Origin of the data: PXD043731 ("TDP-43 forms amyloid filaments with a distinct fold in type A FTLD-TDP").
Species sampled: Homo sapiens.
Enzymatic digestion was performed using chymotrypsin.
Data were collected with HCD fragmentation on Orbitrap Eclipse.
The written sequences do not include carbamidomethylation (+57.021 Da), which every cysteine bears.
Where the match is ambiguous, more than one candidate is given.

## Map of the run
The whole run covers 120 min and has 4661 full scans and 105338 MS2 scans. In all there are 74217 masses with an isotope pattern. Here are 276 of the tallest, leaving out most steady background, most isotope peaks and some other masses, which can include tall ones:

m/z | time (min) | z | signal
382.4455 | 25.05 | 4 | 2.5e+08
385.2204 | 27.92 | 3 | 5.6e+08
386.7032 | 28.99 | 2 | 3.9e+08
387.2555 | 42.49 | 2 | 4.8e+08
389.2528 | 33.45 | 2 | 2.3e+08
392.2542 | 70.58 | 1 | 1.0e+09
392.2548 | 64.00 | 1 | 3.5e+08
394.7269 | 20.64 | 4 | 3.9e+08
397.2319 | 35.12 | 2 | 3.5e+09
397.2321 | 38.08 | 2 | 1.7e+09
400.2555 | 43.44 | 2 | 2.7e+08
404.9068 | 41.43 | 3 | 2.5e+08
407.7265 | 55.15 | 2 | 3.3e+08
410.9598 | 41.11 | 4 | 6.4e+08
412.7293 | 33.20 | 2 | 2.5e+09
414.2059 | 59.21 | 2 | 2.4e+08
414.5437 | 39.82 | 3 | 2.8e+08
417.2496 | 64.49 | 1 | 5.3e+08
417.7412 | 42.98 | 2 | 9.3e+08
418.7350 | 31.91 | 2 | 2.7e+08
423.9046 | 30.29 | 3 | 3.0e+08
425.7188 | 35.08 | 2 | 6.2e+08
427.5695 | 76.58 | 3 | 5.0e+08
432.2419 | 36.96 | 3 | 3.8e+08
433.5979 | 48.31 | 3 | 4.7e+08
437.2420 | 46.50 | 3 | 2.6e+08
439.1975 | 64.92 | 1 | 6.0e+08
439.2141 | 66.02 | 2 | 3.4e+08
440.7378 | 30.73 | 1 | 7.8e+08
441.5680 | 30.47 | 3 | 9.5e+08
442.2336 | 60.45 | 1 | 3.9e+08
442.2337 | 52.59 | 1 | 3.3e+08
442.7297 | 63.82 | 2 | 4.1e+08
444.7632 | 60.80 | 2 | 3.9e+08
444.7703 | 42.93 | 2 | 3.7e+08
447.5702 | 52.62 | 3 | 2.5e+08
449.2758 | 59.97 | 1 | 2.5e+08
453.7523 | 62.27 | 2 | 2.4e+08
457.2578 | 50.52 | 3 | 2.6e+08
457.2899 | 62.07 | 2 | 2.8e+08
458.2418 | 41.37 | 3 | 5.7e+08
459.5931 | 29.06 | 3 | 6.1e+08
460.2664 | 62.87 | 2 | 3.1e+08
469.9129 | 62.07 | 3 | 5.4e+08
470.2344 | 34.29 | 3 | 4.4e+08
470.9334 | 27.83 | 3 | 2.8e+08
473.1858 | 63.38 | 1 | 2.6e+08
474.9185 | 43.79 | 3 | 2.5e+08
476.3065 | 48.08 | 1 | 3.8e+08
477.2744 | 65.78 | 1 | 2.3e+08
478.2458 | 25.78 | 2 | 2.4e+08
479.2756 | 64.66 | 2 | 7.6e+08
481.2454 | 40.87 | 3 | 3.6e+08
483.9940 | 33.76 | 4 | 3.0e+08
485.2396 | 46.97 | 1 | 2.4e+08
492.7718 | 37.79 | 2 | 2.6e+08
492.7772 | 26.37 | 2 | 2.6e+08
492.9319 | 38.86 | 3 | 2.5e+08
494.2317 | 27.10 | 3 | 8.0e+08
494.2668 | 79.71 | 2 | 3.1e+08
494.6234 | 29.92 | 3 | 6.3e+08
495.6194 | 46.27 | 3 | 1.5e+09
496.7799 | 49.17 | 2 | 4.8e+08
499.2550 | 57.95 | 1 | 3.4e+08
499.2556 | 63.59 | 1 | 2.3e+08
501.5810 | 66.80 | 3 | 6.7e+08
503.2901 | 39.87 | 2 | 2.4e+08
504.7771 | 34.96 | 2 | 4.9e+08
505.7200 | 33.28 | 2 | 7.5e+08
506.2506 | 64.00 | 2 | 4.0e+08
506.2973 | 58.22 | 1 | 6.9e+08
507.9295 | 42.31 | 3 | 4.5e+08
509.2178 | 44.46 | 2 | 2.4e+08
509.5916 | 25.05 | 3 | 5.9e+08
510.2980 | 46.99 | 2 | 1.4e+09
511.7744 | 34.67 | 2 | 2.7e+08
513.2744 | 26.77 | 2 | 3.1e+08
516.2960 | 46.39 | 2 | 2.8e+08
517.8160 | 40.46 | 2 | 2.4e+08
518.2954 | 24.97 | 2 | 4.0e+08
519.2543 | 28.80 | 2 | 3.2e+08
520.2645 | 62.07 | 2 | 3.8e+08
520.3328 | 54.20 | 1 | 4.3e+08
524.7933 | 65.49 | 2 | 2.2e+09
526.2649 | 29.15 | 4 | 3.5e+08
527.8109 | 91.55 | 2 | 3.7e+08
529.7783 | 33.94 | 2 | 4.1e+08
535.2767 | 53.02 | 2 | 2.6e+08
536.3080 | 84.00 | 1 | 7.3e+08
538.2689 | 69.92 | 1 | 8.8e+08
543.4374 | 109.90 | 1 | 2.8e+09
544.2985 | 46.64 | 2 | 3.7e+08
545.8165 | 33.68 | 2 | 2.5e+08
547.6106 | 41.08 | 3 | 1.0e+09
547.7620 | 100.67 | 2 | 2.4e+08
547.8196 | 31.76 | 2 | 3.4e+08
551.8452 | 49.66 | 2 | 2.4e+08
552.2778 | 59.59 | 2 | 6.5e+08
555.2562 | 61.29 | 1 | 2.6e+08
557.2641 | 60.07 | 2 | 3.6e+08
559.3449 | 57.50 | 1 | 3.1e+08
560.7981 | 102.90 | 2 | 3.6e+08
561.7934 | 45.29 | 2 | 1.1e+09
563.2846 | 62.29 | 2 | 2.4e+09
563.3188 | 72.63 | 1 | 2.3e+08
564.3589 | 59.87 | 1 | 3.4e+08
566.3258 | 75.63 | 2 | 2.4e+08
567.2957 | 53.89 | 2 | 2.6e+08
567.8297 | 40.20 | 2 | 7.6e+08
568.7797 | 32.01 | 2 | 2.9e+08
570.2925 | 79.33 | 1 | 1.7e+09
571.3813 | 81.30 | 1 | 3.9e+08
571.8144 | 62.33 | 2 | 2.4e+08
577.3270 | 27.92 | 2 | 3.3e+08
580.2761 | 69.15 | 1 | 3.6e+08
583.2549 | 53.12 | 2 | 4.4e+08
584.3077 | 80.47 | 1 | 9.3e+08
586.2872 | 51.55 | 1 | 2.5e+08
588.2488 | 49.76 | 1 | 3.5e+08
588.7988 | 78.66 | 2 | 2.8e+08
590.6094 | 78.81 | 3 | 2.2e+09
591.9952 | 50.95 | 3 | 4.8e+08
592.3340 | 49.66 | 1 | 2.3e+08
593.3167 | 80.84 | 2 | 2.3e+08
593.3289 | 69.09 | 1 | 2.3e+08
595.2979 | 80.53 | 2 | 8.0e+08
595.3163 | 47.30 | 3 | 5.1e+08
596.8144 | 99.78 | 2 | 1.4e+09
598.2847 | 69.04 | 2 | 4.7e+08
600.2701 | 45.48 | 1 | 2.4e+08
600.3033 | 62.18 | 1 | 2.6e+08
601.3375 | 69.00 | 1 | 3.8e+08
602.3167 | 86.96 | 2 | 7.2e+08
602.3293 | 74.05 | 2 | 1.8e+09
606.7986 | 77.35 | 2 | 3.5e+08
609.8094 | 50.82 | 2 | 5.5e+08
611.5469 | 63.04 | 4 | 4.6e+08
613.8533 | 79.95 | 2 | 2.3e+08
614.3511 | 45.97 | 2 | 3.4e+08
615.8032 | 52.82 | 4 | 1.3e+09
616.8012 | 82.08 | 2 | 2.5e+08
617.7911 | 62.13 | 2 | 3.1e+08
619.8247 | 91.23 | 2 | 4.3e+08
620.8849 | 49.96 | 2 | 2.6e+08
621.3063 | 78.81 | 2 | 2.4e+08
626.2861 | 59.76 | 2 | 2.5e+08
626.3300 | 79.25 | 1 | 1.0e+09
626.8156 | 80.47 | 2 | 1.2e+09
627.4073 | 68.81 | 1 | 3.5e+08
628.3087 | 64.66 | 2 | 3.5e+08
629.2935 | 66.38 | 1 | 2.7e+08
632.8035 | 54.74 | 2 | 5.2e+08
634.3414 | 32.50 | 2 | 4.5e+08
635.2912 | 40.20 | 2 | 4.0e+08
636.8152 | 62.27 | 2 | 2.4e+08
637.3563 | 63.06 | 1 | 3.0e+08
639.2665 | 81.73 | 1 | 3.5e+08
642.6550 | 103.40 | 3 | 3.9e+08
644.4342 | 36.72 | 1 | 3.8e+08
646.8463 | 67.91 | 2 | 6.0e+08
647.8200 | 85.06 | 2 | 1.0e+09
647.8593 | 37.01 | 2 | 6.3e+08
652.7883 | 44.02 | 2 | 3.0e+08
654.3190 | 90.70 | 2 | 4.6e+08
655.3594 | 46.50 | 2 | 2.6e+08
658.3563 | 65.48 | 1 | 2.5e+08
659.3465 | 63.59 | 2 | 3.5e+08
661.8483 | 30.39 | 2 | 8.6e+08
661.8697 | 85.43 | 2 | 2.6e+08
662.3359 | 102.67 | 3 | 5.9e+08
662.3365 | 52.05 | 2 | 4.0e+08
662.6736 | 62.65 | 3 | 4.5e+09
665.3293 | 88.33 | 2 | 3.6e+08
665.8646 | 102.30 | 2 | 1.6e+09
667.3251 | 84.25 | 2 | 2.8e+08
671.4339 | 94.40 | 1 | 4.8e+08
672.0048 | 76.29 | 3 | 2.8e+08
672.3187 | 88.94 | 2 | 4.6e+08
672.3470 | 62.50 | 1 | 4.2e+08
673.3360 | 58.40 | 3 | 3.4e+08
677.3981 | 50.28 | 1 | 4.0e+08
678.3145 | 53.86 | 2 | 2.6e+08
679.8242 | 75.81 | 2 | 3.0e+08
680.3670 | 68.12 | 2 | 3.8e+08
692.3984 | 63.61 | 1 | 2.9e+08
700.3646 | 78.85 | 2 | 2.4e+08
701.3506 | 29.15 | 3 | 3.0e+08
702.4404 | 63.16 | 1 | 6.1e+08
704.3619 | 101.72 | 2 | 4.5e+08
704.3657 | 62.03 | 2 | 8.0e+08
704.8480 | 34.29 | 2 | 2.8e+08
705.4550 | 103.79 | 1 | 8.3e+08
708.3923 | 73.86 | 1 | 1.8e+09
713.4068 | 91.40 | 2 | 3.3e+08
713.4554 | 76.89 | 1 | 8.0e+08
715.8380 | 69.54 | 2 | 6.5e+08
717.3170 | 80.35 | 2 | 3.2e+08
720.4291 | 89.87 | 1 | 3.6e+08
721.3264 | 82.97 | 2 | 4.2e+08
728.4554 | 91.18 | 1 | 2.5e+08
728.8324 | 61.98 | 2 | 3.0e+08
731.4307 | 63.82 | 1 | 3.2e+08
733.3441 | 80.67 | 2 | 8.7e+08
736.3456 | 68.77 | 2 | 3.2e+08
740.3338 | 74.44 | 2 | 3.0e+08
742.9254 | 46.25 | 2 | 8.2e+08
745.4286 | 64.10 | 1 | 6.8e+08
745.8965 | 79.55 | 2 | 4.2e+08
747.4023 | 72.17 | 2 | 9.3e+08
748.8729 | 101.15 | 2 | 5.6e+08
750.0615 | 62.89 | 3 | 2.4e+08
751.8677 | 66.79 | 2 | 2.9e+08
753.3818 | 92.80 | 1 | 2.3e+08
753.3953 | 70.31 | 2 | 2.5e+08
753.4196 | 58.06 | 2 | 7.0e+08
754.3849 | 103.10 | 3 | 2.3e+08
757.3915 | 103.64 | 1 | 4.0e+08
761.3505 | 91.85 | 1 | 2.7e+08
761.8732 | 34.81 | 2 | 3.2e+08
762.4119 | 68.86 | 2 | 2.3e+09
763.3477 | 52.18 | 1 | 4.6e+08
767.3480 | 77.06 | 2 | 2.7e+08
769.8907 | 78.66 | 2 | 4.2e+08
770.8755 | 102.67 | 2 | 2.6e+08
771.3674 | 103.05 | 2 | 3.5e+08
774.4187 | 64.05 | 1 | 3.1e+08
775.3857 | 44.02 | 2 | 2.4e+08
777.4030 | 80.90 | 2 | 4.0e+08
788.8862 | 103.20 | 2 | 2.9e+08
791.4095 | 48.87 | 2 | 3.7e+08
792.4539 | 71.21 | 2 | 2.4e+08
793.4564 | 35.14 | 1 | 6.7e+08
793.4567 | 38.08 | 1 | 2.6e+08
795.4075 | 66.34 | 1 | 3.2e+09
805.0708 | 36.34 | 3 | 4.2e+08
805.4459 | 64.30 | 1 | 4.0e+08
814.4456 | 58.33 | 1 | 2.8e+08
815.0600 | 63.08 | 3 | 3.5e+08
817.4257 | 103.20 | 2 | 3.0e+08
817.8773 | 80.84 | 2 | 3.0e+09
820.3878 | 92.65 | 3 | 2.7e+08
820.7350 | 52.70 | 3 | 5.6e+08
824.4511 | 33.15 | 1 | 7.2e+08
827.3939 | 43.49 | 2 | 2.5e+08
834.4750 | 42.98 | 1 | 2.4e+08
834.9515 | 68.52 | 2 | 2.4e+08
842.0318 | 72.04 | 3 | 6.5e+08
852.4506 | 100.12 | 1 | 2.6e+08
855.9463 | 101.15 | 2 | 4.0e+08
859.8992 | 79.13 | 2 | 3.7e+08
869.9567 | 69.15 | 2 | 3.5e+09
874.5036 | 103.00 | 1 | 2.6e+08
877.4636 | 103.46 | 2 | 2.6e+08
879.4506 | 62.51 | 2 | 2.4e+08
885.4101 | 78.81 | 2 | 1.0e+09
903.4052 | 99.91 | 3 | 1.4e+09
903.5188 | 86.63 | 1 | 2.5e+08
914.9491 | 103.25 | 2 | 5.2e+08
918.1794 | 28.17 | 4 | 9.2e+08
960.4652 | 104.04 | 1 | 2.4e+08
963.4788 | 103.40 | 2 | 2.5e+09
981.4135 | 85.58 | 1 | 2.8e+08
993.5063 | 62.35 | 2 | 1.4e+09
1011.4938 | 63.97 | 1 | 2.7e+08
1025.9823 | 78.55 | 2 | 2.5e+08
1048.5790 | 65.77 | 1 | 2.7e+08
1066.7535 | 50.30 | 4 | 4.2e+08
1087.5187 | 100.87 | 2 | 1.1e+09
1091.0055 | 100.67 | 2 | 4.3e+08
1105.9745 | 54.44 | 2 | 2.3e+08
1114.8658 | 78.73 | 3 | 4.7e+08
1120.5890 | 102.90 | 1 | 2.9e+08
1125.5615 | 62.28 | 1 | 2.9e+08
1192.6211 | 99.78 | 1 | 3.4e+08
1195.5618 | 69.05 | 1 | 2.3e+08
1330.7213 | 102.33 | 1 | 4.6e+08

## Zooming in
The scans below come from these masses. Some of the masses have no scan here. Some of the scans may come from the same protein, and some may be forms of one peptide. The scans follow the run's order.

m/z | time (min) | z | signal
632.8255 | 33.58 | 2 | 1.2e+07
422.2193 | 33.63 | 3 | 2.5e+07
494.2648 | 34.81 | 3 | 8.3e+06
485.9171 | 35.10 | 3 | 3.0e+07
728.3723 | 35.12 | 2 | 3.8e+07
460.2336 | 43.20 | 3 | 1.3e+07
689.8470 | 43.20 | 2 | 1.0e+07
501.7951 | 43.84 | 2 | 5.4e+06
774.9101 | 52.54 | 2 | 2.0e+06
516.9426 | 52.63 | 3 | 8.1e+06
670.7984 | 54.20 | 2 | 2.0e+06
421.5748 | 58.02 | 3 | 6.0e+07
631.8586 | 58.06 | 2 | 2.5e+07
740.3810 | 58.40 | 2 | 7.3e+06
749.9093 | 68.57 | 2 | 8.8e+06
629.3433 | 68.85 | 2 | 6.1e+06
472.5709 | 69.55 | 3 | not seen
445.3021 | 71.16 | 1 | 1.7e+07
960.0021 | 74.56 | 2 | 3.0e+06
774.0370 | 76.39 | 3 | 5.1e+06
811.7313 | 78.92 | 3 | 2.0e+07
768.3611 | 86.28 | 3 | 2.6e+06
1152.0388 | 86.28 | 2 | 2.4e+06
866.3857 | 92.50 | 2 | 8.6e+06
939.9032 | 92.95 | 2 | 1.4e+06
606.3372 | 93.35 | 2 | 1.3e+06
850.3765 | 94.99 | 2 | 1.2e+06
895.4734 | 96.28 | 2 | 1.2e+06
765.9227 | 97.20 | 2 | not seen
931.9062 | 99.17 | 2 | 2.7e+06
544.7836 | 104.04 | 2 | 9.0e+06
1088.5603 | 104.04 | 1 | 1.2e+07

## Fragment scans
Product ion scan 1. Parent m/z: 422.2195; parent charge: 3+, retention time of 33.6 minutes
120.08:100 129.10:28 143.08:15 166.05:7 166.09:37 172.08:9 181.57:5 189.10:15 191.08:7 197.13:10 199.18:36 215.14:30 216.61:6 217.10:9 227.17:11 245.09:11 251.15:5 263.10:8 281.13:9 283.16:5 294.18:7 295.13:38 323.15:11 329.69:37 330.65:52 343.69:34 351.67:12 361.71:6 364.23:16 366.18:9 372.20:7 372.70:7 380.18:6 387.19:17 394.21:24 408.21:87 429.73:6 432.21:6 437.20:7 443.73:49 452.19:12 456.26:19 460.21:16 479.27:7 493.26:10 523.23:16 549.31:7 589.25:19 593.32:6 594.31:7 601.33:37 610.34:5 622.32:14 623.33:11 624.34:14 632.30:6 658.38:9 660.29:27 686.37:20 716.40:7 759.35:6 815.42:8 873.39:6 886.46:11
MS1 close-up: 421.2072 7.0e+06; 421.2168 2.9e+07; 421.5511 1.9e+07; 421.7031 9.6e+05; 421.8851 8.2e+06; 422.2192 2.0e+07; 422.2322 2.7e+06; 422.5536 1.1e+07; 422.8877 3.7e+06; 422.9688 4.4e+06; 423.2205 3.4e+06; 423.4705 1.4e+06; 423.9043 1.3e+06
Peak annotations: 166.09 is y1 +F, 227.17 is b2 +II, 364.23 is b3 +H, 549.31 is b5 +GQ, 686.37 is b6 +H, 343.69 is b6++, 815.42 is b7 +E, 408.21 is b7++, 886.46 is b8 +A, 443.73 is b8++, 493.26 is b9++ +V, 263.10 is y2-NH3, 199.18 is a2, 658.38 is a6, 323.15 is int. HGQ, 452.19 is int. GQHE, 460.21 is int. HGQH, 120.08 is immonium F
Peptide candidates:
#1 IIHGQHEAVNF, 0.99

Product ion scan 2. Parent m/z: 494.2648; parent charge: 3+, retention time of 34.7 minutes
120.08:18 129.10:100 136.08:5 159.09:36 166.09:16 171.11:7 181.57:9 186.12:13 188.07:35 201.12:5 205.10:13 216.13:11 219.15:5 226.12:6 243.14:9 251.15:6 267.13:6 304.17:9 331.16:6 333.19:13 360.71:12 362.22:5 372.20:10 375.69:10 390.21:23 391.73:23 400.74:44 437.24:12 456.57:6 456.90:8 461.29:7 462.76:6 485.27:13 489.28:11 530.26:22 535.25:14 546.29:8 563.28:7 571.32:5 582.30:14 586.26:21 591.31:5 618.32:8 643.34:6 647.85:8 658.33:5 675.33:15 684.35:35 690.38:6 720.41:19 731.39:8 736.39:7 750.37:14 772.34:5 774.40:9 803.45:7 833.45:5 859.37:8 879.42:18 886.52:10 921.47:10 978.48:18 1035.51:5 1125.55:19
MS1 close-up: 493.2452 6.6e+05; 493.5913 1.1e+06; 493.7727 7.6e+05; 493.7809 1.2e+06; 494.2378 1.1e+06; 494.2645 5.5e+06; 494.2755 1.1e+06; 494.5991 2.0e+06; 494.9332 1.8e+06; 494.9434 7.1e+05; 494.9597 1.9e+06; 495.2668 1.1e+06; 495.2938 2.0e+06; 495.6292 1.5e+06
Peak annotations: 205.10 is y1 +W, 333.19 is y2 +K, 535.25 is y4 +SD, 750.37 is y6 +SK, 375.69 is y6++, 879.42 is y7 +E, 978.48 is y8 +V, 1125.55 is y9 +F, 563.28 is y9++, 684.35 is y12++ +GGK, 456.57 is y12+++, 171.11 is b2 +IG, 618.32 is y10-H2O++, 243.14 is b5-H2O++, 331.16 is int. KSD, 390.21 is int. GGKF, 120.08 is immonium F, 159.09 is immonium W, 456.90 is y12+++ M+1
Peptide candidates:
#1 IGGKFVESKSDKW, 0.99

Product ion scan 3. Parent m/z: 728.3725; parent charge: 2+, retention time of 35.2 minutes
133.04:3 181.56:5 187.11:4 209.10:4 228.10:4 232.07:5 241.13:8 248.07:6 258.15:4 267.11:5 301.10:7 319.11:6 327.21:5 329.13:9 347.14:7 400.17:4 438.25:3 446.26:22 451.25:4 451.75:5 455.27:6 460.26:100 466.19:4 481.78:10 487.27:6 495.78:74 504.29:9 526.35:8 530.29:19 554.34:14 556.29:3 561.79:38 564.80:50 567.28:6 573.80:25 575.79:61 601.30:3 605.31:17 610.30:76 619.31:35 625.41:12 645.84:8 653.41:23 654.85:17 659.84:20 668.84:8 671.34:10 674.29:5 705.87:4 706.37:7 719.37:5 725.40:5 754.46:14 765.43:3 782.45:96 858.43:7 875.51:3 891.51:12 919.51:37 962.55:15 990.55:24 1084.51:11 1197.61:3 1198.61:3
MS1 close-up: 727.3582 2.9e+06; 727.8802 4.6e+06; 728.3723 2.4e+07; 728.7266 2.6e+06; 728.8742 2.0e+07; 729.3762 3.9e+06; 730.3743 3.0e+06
Peak annotations: 466.19 is y4, 674.29 is y6 +HA, 455.27 is b4, 554.34 is b5 +V, 653.41 is b6 +V, 782.45 is b7 +E, 919.51 is b8 +H, 460.26 is b8++, 990.55 is b9 +A, 495.78 is b9++, 575.79 is b10++ +C, 619.31 is b11++ +S, 668.84 is b12++ +V, 451.25 is b8-H2O++, 451.75 is b8-NH3++, 487.27 is b9-NH3++, 567.28 is b10-NH3++, 610.30 is b11-H2O++, 659.84 is b12-H2O++, 526.35 is a5, 625.41 is a6, 754.46 is a7, 891.51 is a8, 962.55 is a9, 719.37 is parent-H2O++, 187.11 is int. SV, 209.10 is int. HA, 232.07 is int. AC, 248.07 is int. CS, 267.11 is int. EH, 301.10 is int. ACS-H2O, 319.11 is int. ACS, 329.13 is int. CSV-H2O, 347.14 is int. CSV, 133.04 is immonium C(cam)
Peptide candidates:
#1 RGLQVVEHACSVT, 0.99

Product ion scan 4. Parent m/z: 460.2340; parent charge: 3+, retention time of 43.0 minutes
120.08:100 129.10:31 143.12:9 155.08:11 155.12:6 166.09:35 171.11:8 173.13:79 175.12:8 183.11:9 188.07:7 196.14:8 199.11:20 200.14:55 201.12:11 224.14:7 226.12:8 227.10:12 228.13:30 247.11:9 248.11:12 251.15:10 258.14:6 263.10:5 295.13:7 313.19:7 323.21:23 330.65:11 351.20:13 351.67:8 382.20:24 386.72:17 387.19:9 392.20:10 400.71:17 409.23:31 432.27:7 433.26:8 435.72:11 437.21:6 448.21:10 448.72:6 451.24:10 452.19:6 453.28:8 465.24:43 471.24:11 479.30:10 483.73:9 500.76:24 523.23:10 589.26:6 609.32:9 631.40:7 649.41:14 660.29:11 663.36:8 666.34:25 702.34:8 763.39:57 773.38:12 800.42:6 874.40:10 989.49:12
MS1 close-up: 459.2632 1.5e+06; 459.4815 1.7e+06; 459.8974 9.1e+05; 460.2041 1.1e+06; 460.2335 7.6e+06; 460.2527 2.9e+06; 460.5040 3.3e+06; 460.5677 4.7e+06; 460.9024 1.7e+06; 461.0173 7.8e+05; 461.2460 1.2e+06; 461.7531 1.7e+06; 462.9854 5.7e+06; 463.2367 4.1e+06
Compared with scan 1, this peptide measures about 114.04 Da heavier. The peaks in common include scan 1's y1. Moved by the same mass, divided by the ion's charge: that scan's b5 to 663.36 (b6 here), b6 to 800.42 (b7 here), b6++ to 400.71 (b7++ here), b7++ to 465.24 (b8++ here), b8++ to 500.76 (b9++ here).
Peak annotations: 166.09 is y1 +F, 228.13 is b2 +NI, 663.36 is b6, 800.42 is b7 +H, 400.71 is b7++, 465.24 is b8++ +E, 500.76 is b9++ +A, 263.10 is y2-NH3, 323.21 is b3-H2O, 392.20 is b7-NH3++, 200.14 is a2, 452.19 is int. GQHE, 120.08 is immonium F
Peptide candidates:
#1 NIIHGQHEAVNF, 0.99

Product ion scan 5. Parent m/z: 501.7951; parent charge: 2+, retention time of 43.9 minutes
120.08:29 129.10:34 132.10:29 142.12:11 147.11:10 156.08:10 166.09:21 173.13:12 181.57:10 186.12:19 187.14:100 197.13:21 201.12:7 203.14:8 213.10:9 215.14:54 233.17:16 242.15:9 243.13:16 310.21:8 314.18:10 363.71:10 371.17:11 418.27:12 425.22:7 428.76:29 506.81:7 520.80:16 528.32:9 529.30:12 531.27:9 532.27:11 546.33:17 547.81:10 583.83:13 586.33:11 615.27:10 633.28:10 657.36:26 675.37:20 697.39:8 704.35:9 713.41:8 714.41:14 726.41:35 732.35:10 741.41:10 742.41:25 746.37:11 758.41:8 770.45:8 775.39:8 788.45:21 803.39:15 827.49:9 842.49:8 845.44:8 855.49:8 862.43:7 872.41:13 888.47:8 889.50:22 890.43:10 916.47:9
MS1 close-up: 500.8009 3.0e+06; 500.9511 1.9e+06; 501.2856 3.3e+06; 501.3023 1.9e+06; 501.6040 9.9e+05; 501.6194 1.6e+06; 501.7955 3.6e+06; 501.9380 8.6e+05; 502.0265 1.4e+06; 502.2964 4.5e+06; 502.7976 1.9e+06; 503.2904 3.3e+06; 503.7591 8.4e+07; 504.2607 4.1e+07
Peak annotations: 132.10 is y1 +L, 418.27 is y4 +GKT, 546.33 is y5 +Q, 675.37 is y6 +E, 788.45 is y7 +L, 889.50 is y8 +T, 215.14 is b2 +IT, 770.45 is b7, 201.12 is y4-NH3++, 528.32 is y5-H2O, 529.30 is y5-NH3, 657.36 is y6-H2O, 197.13 is b2-H2O, 310.21 is b3-H2O, 187.14 is a2, 314.18 is int. QGK
Peptide candidates:
#1 ITLEQGKTL, 0.99

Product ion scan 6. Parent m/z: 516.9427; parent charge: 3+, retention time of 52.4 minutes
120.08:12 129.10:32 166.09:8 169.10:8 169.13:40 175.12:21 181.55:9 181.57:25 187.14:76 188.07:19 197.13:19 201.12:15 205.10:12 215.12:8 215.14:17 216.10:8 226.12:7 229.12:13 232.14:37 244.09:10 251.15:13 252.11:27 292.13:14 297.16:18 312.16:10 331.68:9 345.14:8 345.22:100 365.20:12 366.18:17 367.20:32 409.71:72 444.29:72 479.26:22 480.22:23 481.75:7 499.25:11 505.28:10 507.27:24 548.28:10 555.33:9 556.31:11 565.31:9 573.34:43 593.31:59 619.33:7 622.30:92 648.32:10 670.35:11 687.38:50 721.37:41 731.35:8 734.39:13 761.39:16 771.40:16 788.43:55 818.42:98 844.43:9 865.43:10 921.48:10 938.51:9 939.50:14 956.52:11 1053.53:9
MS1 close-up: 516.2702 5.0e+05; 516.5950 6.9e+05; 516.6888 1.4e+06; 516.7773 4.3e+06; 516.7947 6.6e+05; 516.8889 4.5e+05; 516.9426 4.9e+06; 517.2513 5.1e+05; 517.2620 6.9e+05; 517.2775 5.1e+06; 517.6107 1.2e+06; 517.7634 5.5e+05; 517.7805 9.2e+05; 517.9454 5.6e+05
Peak annotations: 175.12 is y1 +R, 232.14 is y2 +G, 345.22 is y3 +I, 444.29 is y4 +V, 573.34 is y5 +E, 687.38 is y6 +N, 788.43 is y7 +T, 956.52 is y9 +PA, 229.12 is b2 +ID, 479.26 is b4 +IH, 593.31 is b5 +N, 297.16 is b5++, 761.39 is b7 +PA, 215.12 is y2-NH3, 555.33 is y5-H2O, 556.31 is y5-NH3, 670.35 is y6-NH3, 771.40 is y7-NH3, 938.51 is y9-H2O, 1053.53 is y10-NH3, 844.43 is b8-H2O, 201.12 is a2, 565.31 is a5, 169.10 is int. PA, 216.10 is int. TN, 244.09 is int. NE, 251.15 is int. IH, 252.11 is int. HN, 345.14 is int. TNE, 365.20 is int. IHN, 366.18 is int. DIH, 480.22 is int. DIHN
Peptide candidates:
#1 IDIHNPATNEVIGR, 0.99

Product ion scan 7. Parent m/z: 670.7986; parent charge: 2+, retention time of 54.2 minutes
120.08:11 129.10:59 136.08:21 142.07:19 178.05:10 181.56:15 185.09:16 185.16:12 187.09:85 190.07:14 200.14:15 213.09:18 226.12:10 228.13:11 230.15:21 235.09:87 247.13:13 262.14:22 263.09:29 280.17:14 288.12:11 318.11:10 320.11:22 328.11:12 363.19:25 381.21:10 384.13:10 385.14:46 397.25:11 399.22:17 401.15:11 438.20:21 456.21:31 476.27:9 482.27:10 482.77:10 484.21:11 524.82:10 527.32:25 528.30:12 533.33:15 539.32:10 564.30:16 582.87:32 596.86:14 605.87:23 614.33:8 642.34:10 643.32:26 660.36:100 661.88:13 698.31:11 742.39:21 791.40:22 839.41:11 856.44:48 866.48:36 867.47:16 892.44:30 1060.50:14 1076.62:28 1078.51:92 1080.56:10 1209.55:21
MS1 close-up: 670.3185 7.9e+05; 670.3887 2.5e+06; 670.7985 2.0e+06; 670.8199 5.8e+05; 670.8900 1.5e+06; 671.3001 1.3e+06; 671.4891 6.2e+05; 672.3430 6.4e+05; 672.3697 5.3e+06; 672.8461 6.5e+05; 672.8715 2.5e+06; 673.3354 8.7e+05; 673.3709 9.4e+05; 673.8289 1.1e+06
Peak annotations: 262.14 is y2 +KD, 363.19 is y3 +T, 476.27 is y4 +I, 660.36 is y6 +PS, 791.40 is y7 +M, 892.44 is y8 +T, 1078.51 is y10 +GE, 1209.55 is y11 +M, 263.09 is b2 +MM, 320.11 is b3 +G, 642.34 is y6-H2O, 643.32 is y6-NH3, 1060.50 is y10-H2O, 235.09 is a2, 288.12 is int. GET, 318.11 is int. MGE, 399.22 is int. PSIT, 527.32 is int. PSITK
Peptide candidates:
#1 MMGETMPSITKD, 0.99

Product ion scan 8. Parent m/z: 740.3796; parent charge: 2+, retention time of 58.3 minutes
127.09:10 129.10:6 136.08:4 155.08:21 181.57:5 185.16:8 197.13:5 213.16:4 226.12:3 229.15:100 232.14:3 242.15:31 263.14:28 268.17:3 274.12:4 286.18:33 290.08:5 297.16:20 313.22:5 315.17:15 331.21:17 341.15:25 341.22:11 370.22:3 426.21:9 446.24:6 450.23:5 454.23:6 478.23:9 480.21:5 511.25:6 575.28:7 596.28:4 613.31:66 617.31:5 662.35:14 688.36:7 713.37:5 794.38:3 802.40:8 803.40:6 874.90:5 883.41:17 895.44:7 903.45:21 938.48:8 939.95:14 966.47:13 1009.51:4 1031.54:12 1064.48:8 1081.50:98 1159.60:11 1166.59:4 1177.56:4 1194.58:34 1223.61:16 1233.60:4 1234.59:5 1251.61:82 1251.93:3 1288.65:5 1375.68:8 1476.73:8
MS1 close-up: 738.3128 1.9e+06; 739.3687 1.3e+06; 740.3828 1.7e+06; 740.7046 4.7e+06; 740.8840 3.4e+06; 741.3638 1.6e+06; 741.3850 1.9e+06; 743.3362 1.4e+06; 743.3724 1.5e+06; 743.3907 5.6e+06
Peak annotations: 229.15 is y2 +PL, 286.18 is y3 +G, 370.22 is b3 +RVN, 613.31 is b6 +AGD, 895.44 is b9 +QPG, 966.47 is b10 +A, 1081.50 is b11 +D, 1194.58 is b12 +L, 1251.61 is b13 +G, 268.17 is y3-H2O, 596.28 is b6-NH3, 1064.48 is b11-NH3, 1177.56 is b12-NH3, 1233.60 is b13-H2O, 1234.59 is b13-NH3, 617.31 is b13-H2O++, 938.48 is a10, 1166.59 is a12, 1223.61 is a13, 127.09 is int. PG-CO, 155.08 is int. PG, 226.12 is int. QP, 341.15 is int. DQP, 454.23 is int. PGADL, 511.25 is int. PGADLG
Peptide candidates:
#1 RVNAGDQPGADLGPL, 0.99

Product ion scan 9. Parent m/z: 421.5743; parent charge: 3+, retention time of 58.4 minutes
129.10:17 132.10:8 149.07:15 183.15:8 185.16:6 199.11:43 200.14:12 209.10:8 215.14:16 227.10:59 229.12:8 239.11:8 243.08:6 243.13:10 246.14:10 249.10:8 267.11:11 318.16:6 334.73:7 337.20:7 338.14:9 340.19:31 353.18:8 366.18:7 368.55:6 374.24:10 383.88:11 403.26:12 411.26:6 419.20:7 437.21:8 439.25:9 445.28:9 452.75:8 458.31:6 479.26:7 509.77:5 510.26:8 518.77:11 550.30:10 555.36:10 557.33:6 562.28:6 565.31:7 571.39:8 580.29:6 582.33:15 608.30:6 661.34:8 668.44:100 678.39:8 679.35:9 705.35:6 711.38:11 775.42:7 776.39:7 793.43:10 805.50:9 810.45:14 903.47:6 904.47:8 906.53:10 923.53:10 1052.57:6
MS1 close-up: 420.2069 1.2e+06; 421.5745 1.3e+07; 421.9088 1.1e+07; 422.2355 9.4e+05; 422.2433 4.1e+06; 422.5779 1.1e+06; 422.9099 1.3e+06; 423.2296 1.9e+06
Peak annotations: 132.10 is y1 +L, 246.14 is y2 +N, 374.24 is y3 +K, 445.28 is y4 +A, 582.33 is y5 +H, 711.38 is y6 +E, 810.45 is y7 +V, 923.53 is y8 +L, 1052.57 is y9 +E, 383.88 is y10+++ +P, 340.19 is b3 +LPE, 229.12 is y2-NH3, 565.31 is y5-NH3, 793.43 is y7-NH3, 183.15 is a2, 337.20 is int. HAK, 338.14 is int. EHA, 366.18 is int. VEH, 437.21 is int. VEHA, 439.25 is int. PELV, 479.26 is int. LVEH, 705.35 is int. PELVEH
Peptide candidates:
#1 LPELVEHAKNL, 0.99

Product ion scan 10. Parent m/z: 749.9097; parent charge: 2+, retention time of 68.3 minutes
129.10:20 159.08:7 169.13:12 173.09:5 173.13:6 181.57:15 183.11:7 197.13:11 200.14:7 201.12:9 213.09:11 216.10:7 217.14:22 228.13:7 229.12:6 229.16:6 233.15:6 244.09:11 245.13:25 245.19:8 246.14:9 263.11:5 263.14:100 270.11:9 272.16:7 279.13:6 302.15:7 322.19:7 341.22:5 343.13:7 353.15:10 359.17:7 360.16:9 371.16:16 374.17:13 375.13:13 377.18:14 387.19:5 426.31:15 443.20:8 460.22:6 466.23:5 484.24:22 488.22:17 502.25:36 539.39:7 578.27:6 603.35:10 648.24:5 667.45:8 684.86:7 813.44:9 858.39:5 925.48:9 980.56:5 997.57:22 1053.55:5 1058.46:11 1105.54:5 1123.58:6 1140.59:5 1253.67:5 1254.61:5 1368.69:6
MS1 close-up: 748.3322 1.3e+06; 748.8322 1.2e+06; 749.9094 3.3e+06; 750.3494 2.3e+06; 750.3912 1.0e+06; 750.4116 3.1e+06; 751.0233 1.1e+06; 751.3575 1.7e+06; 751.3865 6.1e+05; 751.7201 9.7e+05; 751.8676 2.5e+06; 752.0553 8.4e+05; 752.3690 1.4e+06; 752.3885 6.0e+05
Peak annotations: 233.15 is y2 +TL, 502.25 is y5 +PDG, 426.31 is b4, 539.39 is b5 +L, 667.45 is b6 +Q, 997.57 is b10, 272.16 is y3-H2O, 387.19 is y4-H2O, 484.24 is y5-H2O, 1368.69 is y14-NH3, 684.86 is y14-NH3++, 980.56 is b10-NH3, 216.10 is int. SGA, 270.11 is int. PDG, 371.16 is int. PDGT
Peptide candidates:
#1 LAKLLQDSGAPDGTL, 0.90

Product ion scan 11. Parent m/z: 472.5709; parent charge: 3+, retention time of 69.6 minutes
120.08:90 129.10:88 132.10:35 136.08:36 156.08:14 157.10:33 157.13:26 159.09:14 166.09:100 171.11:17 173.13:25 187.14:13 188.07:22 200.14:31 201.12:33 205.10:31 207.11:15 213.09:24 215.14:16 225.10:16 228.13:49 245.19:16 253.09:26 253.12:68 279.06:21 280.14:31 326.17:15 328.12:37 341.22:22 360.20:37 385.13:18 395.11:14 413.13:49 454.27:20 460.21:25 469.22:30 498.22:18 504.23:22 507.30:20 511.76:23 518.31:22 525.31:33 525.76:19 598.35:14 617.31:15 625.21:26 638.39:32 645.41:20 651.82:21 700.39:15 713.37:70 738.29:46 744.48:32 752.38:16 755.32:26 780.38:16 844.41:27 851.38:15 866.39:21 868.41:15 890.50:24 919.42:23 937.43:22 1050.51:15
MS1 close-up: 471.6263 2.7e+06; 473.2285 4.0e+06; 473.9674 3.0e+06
Peak annotations: 166.09 is y1 +F, 253.12 is y2 +S, 890.50 is y8, 651.82 is y11++ +CDH, 738.29 is b6, 851.38 is b7 +I, 1050.51 is b9 +KA, 525.76 is b9++, 326.17 is int. PDI, 413.13 is int. CDH, 454.27 is int. PDIK, 525.31 is int. PDIKA, 638.39 is int. PDIKAI, 120.08 is immonium F
Peptide candidates:
#1 ICDHPDIKAISF, 0.99

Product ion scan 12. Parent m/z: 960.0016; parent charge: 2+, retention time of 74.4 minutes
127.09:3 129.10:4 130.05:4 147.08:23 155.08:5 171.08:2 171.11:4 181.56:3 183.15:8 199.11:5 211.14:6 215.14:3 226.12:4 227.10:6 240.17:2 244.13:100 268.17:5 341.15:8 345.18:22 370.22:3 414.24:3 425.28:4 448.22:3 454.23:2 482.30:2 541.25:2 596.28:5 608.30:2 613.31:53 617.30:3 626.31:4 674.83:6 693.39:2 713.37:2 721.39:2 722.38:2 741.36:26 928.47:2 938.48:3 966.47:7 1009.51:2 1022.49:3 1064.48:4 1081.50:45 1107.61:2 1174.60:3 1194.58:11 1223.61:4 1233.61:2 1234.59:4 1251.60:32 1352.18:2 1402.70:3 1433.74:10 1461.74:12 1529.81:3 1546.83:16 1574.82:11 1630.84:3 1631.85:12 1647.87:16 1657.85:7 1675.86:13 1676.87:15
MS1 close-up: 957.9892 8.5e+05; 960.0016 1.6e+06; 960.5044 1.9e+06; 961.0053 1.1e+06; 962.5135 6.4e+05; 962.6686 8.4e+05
Compared with scan 8, this peptide measures about 439.24 Da heavier. The peaks in common include scan 8's b3, b6, b10, b11, b12 and b13.
Peak annotations: 147.08 is y1 +Q, 244.13 is y2 +P, 345.18 is y3 +T, 370.22 is b3 +RVN, 613.31 is b6 +AGD, 741.36 is b7 +Q, 448.22 is b9++ +PG, 966.47 is b10 +A, 1081.50 is b11 +D, 541.25 is b11++, 1194.58 is b12 +L, 1251.60 is b13 +G, 626.31 is b13++, 674.83 is b14++ +P, 1461.74 is b15 +L, 1574.82 is b16 +I, 1675.86 is b17 +T, 130.05 is y1-NH3, 226.12 is y2-H2O, 227.10 is y2-NH3, 596.28 is b6-NH3, 1064.48 is b11-NH3, 1234.59 is b13-NH3, 617.30 is b13-H2O++, 722.38 is b15-H2O++, 1657.85 is b17-H2O, 938.48 is a10, 1223.61 is a13, 1433.74 is a15, 1546.83 is a16, 1647.87 is a17, 127.09 is int. PG-CO, 155.08 is int. PG, 171.11 is int. LG, 183.15 is int. PL-CO, 199.11 is int. TP, 211.14 is int. PL, 215.14 is int. IT, 268.17 is int. LGP, 341.15 is int. DQP, 425.28 is int. PLIT, 454.23 is int. PGADL, 1676.87 is b17 M+1
Peptide candidates:
#1 RVNAGDQPGADLGPLITPQ, 0.99

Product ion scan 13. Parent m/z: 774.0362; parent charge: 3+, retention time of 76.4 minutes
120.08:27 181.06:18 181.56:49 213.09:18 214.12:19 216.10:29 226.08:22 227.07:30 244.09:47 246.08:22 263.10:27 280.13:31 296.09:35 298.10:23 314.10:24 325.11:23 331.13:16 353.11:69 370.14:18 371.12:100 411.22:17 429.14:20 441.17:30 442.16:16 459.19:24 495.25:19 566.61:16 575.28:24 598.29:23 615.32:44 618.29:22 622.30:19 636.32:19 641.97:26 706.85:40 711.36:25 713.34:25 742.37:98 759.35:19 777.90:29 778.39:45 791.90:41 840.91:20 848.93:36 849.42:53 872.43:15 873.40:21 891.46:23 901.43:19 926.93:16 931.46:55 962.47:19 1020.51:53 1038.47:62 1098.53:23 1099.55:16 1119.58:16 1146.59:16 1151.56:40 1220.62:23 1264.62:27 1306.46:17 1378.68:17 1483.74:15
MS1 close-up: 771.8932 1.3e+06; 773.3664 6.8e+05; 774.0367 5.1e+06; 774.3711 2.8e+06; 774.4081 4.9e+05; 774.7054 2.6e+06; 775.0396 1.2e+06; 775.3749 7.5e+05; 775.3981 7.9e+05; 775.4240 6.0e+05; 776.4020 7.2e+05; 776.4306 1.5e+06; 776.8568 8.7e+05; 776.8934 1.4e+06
Peak annotations: 280.13 is y2 +NF, 901.43 is y8, 1038.47 is y9 +H, 1151.56 is y10 +I, 1378.68 is y12 +NI, 931.46 is y17++, 244.09 is b2 +QD, 331.13 is b3 +S, 459.19 is b5 +GA, 263.10 is y2-NH3, 226.08 is b2-H2O, 227.07 is b2-NH3, 314.10 is b3-NH3, 370.14 is b4-H2O, 371.12 is b4-NH3, 441.17 is b5-H2O, 442.16 is b5-NH3, 926.93 is b18-H2O++, 216.10 is a2, 598.29 is int. PDGTLN, 120.08 is immonium F
Peptide candidates:
#1 QDSGAPDGTLNIIHGQHEAVNF, 0.90

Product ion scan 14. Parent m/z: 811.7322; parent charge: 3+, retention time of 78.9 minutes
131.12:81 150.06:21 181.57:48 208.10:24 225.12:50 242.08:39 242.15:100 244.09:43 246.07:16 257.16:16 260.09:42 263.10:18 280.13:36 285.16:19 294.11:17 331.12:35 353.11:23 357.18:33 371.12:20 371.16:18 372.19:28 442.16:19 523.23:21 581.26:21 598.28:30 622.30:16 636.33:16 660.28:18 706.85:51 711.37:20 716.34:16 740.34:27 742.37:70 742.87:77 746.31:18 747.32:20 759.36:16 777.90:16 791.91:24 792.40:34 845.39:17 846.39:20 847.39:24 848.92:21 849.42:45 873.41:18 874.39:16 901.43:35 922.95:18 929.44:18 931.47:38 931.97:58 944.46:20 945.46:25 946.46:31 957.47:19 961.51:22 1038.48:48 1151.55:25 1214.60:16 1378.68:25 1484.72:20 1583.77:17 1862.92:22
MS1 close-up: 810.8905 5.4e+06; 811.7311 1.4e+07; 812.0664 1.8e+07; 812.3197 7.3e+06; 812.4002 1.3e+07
Compared with scan 13, this peptide measures about 113.09 Da heavier. Recurring here: scan 13's y2, y8, y9, y10, y12 and y17++. Shifted by that mass: that scan's b2 to 357.18 (b3 here).
Peak annotations: 280.13 is y2 +NF, 716.34 is y6, 901.43 is y8 +GQ, 1038.48 is y9 +H, 1151.55 is y10 +I, 1378.68 is y12 +NI, 931.47 is y17++, 242.15 is b2 +LQ, 357.18 is b3 +D, 263.10 is y2-NH3, 922.95 is y17-NH3++, 225.12 is b2-NH3, 242.08 is int. DSG-H2O, 260.09 is int. DSG, 285.16 is int. AVN, 331.12 is int. QDS, 598.28 is int. PDGTLN, 931.97 is y17++ M+1
Peptide candidates:
#1 LQDSGAPDGTLNIIHGQHEAVNF, 0.90

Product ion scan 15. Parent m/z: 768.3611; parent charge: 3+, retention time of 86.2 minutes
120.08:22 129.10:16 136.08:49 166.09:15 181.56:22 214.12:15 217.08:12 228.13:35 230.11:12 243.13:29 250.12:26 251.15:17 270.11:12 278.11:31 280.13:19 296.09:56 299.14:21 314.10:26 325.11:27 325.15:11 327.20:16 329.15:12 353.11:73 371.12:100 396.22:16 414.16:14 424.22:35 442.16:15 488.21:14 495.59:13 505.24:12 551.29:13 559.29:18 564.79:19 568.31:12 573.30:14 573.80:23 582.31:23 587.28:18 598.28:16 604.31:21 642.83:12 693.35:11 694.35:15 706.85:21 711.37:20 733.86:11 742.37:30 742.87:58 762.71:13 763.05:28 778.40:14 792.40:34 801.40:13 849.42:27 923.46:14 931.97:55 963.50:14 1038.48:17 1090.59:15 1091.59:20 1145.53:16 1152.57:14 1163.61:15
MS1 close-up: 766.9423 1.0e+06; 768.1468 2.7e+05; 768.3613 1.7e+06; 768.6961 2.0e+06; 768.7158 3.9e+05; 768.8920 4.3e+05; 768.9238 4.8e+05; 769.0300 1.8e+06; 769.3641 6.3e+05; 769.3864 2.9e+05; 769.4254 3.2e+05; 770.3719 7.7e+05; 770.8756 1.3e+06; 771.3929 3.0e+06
Against scan 13, this peptide measures about 17.03 Da lighter. The peaks in common include scan 13's y2 and y9. Moved by the same mass: scan 13's b3 to 314.10, b5 to 442.16.
Peak annotations: 166.09 is y1 +F, 280.13 is y2 +N, 1038.48 is y9, 314.10 is b3 +[Gln->pyro-Glu]-QDS, 371.12 is b4 +G, 442.16 is b5 +A, 296.09 is b3-H2O, 353.11 is b4-H2O, 414.16 is a5, 270.11 is int. PDG, 598.28 is int. PDGTLN, 120.08 is immonium F
Peptide candidates:
#1 [Gln->pyro-Glu]-QDSGAPDGTLNIIHGQHEAVNF, 0.90

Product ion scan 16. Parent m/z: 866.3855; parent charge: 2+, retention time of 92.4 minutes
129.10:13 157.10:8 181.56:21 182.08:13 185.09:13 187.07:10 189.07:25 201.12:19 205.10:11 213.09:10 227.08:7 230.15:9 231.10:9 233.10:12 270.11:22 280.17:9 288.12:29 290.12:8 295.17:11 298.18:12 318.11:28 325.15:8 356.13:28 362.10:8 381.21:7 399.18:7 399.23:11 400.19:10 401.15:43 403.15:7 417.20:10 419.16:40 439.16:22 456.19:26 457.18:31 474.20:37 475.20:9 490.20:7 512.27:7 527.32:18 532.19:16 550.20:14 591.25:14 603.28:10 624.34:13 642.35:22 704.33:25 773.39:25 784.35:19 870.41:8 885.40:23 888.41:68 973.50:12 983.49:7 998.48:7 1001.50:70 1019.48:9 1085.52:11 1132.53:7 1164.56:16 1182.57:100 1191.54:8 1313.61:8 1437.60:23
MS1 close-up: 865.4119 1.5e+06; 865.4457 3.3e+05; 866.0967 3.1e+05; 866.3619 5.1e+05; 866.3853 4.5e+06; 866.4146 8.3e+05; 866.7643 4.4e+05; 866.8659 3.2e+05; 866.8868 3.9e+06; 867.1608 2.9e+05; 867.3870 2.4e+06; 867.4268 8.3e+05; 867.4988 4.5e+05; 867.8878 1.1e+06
Peak annotations: 182.08 is y1 +Y, 295.17 is y2 +L, 784.35 is y6, 885.40 is y7 +T, 998.48 is y8 +I, 1085.52 is y9 +S, 1182.57 is y10 +P, 1313.61 is y11 +M, 189.07 is b2 +MG, 318.11 is b3 +E, 419.16 is b4 +T, 550.20 is b5 +M, 1191.54 is b11, 1437.60 is b13 +MD, 1164.56 is y10-H2O, 401.15 is b4-H2O, 532.19 is b5-H2O, 290.12 is a3, 270.11 is int. GET-H2O, 280.17 is int. PSI-H2O, 288.12 is int. GET, 298.18 is int. PSI, 362.10 is int. DMD, 399.23 is int. PSIT, 490.20 is int. KDMD, 527.32 is int. PSITK, 642.35 is int. PSITKD
Peptide candidates:
#1 MGETMPSITKDMDLY, 0.99

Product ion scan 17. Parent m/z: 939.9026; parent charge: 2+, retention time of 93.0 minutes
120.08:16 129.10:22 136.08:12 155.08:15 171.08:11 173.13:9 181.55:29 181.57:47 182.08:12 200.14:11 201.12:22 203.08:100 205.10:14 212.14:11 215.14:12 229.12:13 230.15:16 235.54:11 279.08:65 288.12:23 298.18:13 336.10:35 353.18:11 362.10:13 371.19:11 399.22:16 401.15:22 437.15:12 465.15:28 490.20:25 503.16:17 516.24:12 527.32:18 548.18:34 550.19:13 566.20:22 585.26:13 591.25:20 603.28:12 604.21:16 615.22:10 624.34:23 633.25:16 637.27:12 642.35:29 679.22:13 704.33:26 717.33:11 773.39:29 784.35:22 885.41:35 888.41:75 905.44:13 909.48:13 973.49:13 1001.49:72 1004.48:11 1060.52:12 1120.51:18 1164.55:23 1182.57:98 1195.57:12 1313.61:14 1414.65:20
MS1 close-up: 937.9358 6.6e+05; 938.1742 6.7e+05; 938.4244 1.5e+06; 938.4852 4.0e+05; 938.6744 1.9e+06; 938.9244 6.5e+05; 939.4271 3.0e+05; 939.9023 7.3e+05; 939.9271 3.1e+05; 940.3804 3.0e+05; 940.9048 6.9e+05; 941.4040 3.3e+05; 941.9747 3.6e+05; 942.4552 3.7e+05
Against scan 16, the neutral mass is about 147.03 Da heavier. The peaks in common include scan 16's y1, y6, y7, y10 and y11. Shifted by that mass: that scan's b2 to 336.10 (b3 here), b3 to 465.15 (b4 here), b4 to 566.20 (b5 here).
Peak annotations: 182.08 is y1 +Y, 784.35 is y6, 885.41 is y7 +T, 1182.57 is y10 +PSI, 1313.61 is y11 +M, 1414.65 is y12 +T, 279.08 is b2 +M[Oxidation]M, 336.10 is b3 +G, 465.15 is b4 +E, 566.20 is b5 +T, 1164.55 is y10-H2O, 401.15 is b4-CH4SO, 548.18 is b5-H2O, 679.22 is b6-H2O, 437.15 is a4, 288.12 is int. GET, 298.18 is int. PSI, 362.10 is int. DMD, 399.22 is int. PSIT, 490.20 is int. KDMD, 527.32 is int. PSITK, 642.35 is int. PSITKD, 136.08 is immonium Y
Peptide candidates:
#1 M[Oxidation]MGETMPSITKDMDLY, 0.60
#2 MM[Oxidation]GETMPSITKDMDLY, 0.40
Too few site-determining ions to place the modification firmly.

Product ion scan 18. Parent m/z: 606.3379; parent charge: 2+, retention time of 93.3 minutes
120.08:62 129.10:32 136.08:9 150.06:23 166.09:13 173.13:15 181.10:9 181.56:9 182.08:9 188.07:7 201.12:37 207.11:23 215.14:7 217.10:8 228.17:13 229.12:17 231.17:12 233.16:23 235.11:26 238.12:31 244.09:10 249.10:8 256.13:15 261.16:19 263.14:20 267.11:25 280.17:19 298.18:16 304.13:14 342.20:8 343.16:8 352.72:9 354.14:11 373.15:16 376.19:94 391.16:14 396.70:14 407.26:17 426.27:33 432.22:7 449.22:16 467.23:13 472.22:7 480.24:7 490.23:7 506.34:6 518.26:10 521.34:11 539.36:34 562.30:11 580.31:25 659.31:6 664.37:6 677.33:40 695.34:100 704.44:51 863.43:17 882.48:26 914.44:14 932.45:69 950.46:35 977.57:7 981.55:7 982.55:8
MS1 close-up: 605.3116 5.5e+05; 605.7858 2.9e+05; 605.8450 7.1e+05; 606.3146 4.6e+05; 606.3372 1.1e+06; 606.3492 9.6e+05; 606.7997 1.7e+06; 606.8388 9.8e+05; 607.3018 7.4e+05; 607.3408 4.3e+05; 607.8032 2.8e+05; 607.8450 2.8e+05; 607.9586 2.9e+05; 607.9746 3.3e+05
Peak annotations: 166.09 is y1 +F, 407.26 is y3 +KL, 506.34 is y4 +V, 704.44 is y6 +PT, 352.72 is y6++, 977.57 is y9 +SSV, 235.11 is b2 +FS, 261.16 is y2-H2O, 217.10 is b2-H2O, 304.13 is b3-H2O, 391.16 is b4-H2O, 490.23 is b5-H2O, 207.11 is a2, 120.08 is immonium F
Peptide candidates:
#1 FSSSVPTVKLF, 0.99

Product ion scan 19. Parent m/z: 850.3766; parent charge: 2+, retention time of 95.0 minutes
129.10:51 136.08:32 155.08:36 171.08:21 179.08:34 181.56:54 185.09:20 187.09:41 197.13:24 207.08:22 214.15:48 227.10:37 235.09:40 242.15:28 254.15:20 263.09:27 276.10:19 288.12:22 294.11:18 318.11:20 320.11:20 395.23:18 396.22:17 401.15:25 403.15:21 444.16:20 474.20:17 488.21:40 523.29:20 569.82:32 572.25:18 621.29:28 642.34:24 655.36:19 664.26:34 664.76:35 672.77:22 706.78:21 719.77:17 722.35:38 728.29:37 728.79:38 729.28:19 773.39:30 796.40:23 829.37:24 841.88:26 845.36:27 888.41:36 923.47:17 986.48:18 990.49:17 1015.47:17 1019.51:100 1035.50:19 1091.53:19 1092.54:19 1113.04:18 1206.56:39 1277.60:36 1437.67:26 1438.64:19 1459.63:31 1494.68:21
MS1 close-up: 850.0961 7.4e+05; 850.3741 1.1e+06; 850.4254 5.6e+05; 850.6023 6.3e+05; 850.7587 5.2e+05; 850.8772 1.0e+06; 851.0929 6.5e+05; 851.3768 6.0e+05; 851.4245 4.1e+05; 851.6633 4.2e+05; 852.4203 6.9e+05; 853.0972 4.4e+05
Relative to scan 7, the neutral mass is about 359.16 Da heavier. The peaks in common include that scan's b2 and b3. Shifted by that mass: scan 7's y2 to 621.29 (y5 here), y3 to 722.35 (y6 here), y6 to 1019.51 (y9 here), y10 to 1437.67 (y13 here).
Peak annotations: 621.29 is y5, 722.35 is y6 +T, 1019.51 is y9 +PSI, 1437.67 is y13, 263.09 is b2 +MM, 320.11 is b3 +G, 235.09 is a2
Peptide candidates:
#1 MMGETMPSITKDMDL, 0.90

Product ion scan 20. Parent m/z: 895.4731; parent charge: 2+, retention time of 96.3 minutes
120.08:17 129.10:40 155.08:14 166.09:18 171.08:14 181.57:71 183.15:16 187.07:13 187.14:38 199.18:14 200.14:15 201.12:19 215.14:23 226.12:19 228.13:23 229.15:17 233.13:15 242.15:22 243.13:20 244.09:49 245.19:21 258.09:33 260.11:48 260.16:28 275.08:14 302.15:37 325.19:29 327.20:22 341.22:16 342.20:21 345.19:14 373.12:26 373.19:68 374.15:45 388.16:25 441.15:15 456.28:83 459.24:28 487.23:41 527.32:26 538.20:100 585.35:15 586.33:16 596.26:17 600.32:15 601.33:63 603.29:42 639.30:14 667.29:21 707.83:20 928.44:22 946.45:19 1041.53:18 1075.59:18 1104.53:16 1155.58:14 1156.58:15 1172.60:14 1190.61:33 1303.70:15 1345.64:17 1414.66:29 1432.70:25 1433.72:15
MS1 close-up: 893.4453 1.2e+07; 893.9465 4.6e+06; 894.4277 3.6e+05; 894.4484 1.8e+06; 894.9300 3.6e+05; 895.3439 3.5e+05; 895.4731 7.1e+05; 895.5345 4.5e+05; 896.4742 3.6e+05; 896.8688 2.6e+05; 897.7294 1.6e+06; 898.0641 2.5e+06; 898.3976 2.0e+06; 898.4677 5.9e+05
Peak annotations: 245.19 is y2 +LL, 1075.59 is y11, 1190.61 is y12 +D, 1303.70 is y13 +I, 260.11 is b2 +VC, 374.15 is b3 +N, 487.23 is b4 +L, 600.32 is b5 +I, 1345.64 is b13, 1414.66 is b14-H2O, 707.83 is b14-H2O++, 459.24 is a4
Peptide candidates:
#1 VCNLIDSGTKEGASILL, 0.99

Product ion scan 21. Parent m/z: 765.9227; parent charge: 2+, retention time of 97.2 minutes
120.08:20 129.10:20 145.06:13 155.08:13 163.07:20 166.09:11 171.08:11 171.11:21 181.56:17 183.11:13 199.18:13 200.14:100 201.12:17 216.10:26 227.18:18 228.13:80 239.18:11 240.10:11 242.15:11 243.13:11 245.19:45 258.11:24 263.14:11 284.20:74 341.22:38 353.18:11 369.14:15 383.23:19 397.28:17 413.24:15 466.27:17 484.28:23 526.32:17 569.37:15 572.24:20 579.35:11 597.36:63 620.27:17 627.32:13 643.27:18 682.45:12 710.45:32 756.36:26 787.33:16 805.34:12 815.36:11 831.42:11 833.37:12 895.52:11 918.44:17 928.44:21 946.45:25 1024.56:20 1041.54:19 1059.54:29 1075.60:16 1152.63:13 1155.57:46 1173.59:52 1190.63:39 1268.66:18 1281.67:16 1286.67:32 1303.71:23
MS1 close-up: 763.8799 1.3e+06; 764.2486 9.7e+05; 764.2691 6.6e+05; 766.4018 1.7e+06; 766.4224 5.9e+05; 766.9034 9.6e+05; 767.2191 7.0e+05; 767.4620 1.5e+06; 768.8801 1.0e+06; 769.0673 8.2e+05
Compared with scan 20, the neutral mass is about 259.10 Da lighter. Recurring here: that scan's y2, y11, y12 and y13. Moved by the same mass: that scan's b4 to 228.13 (b2 here), b5 to 341.22 (b3 here).
Peak annotations: 245.19 is y2 +LL, 1075.60 is y11, 1190.63 is y12 +D, 1303.71 is y13 +I, 228.13 is b2 +NL, 341.22 is b3 +I, 1173.59 is b12, 1286.67 is b13 +I, 227.18 is y2-H2O, 1155.57 is b12-H2O, 1268.66 is b13-H2O, 200.14 is a2, 216.10 is int. GAS, 240.10 is int. EGA-H2O, 258.11 is int. EGA
Peptide candidates:
#1 NLIDSGTKEGASILL, 0.90

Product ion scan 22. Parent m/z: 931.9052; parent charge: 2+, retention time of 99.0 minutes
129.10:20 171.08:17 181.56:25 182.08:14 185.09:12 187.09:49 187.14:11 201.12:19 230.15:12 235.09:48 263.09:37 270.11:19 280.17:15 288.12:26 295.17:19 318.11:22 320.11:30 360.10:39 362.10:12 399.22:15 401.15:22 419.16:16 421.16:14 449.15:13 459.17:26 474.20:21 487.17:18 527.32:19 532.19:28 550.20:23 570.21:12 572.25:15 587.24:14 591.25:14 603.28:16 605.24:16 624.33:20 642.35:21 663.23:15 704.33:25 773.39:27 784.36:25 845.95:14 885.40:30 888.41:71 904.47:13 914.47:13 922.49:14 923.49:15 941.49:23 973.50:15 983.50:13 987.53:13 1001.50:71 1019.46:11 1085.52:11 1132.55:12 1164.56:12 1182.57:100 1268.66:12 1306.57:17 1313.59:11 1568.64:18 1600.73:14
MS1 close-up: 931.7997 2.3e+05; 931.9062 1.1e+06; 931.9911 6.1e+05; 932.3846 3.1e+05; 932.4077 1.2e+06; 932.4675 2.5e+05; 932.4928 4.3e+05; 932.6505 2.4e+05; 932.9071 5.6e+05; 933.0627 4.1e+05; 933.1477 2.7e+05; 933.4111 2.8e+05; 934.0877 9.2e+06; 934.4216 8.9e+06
Compared with scan 16, the neutral mass is about 131.04 Da heavier. Shared peaks include that scan's y1, y2, y6, y7, y9 and y10. Moved by the same mass: scan 16's b2 to 320.11 (b3 here), b3 to 449.15 (b4 here), b4 to 550.20 (b5 here), b13 to 1568.64 (b14 here).
Peak annotations: 182.08 is y1 +Y, 295.17 is y2 +L, 784.36 is y6, 885.40 is y7 +T, 1085.52 is y9 +SI, 1182.57 is y10 +P, 1600.73 is y14, 263.09 is b2 +MM, 320.11 is b3 +G, 449.15 is b4 +E, 550.20 is b5 +T, 1568.64 is b14, 1164.56 is y10-H2O, 532.19 is b5-H2O, 663.23 is b6-H2O, 235.09 is a2, 421.16 is a4, 270.11 is int. GET-H2O, 288.12 is int. GET, 318.11 is int. MGE, 362.10 is int. DMD, 399.22 is int. PSIT, 419.16 is int. MGET, 527.32 is int. PSITK, 642.35 is int. PSITKD
Peptide candidates:
#1 MMGETMPSITKDMDLY, 0.99

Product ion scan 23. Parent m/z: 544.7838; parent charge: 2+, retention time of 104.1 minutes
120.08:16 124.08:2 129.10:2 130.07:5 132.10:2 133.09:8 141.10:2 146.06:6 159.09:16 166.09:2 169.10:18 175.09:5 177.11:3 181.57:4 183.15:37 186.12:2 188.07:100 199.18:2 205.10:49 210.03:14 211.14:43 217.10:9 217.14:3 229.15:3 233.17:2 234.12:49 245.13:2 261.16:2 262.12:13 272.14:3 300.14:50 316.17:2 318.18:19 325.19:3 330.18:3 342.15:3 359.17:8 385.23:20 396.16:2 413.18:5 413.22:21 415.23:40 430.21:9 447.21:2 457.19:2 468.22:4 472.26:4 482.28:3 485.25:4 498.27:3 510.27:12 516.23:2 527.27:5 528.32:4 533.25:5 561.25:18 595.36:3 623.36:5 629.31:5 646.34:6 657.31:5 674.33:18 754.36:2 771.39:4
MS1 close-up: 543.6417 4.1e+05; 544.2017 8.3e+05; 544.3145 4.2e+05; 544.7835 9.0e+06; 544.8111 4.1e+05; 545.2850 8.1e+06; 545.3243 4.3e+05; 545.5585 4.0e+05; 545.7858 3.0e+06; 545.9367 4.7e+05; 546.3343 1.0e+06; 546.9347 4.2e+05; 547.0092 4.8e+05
Peak annotations: 205.10 is y1 +W, 318.18 is y2 +L, 415.23 is y3 +P, 528.32 is y4 +I, 262.12 is b2 +NF, 359.17 is b3 +P, 430.21 is b4 +A, 561.25 is b5 +M, 674.33 is b6 +I, 771.39 is b7 +P, 342.15 is b3-NH3, 657.31 is b6-NH3, 754.36 is b7-NH3, 234.12 is a2, 533.25 is a5, 646.34 is a6, 300.14 is int. PAM, 316.17 is int. FPA, 413.22 is int. PAMI, 447.21 is int. FPAM, 510.27 is int. PAMIP, 623.36 is int. PAMIPL, 120.08 is immonium F, 159.09 is immonium W
Peptide candidates:
#1 NFPAMIPLW, 0.99

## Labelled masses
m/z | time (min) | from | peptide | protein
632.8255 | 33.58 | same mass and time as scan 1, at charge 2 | IIHGQHEAVNF | ALDH6A1
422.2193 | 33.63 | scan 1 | IIHGQHEAVNF | ALDH6A1
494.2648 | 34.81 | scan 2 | IGGKFVESKSDKW | ALDH6A1
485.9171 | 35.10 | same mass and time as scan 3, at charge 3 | RGLQVVEHACSVT | ALDH6A1
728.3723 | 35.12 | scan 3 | RGLQVVEHACSVT | ALDH6A1
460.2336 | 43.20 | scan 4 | NIIHGQHEAVNF | ALDH6A1
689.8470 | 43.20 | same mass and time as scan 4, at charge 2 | NIIHGQHEAVNF | ALDH6A1
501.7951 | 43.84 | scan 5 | ITLEQGKTL | ALDH6A1
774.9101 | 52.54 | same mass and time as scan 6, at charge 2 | IDIHNPATNEVIGR | ALDH6A1
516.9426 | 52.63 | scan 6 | IDIHNPATNEVIGR | ALDH6A1
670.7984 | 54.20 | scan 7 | MMGETMPSITKD | ALDH6A1
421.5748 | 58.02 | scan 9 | LPELVEHAKNL | ALDH6A1
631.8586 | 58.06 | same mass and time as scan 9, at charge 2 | LPELVEHAKNL | ALDH6A1
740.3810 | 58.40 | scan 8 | RVNAGDQPGADLGPL | ALDH6A1
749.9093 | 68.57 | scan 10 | LAKLLQDSGAPDGTL | ALDH6A1
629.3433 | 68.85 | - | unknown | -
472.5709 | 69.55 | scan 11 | ICDHPDIKAISF | ALDH6A1
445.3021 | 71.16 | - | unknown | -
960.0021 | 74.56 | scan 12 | RVNAGDQPGADLGPLITPQ | ALDH6A1
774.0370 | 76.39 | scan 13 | QDSGAPDGTLNIIHGQHEAVNF | ALDH6A1
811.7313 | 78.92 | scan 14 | LQDSGAPDGTLNIIHGQHEAVNF | ALDH6A1
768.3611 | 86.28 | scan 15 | [Gln->pyro-Glu]-QDSGAPDGTLNIIHGQHEAVNF | ALDH6A1
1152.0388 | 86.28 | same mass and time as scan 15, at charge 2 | [Gln->pyro-Glu]-QDSGAPDGTLNIIHGQHEAVNF | ALDH6A1
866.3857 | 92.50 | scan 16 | MGETMPSITKDMDLY | ALDH6A1
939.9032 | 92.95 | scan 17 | M[Oxidation]MGETMPSITKDMDLY (site uncertain) | ALDH6A1
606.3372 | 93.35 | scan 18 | FSSSVPTVKLF | ALDH6A1
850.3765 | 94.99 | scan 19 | MMGETMPSITKDMDL | ALDH6A1
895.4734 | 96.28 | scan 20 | VCNLIDSGTKEGASILL | ALDH6A1
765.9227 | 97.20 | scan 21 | NLIDSGTKEGASILL | ALDH6A1
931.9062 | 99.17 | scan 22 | MMGETMPSITKDMDLY | ALDH6A1
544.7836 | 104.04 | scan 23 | NFPAMIPLW | ALDH6A1
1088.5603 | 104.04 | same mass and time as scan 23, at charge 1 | NFPAMIPLW | ALDH6A1

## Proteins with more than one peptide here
- Scans 1, 2, 3, 4, 5, 6, 7, 8, 9, 10, 11, 12, 13, 14, 15, 16, 17, 18, 19, 20, 21, 22 and 23: 21 peptides of Methylmalonate-semialdehyde/malonate-semialdehyde dehydrogenase [acylating], mitochondrial (ALDH6A1, Q02252). These scans cover residues 33-70, 123-131, 140-152, 155-170, 186-194, 221-259, 333-362 and 367-383 of its 535 residues.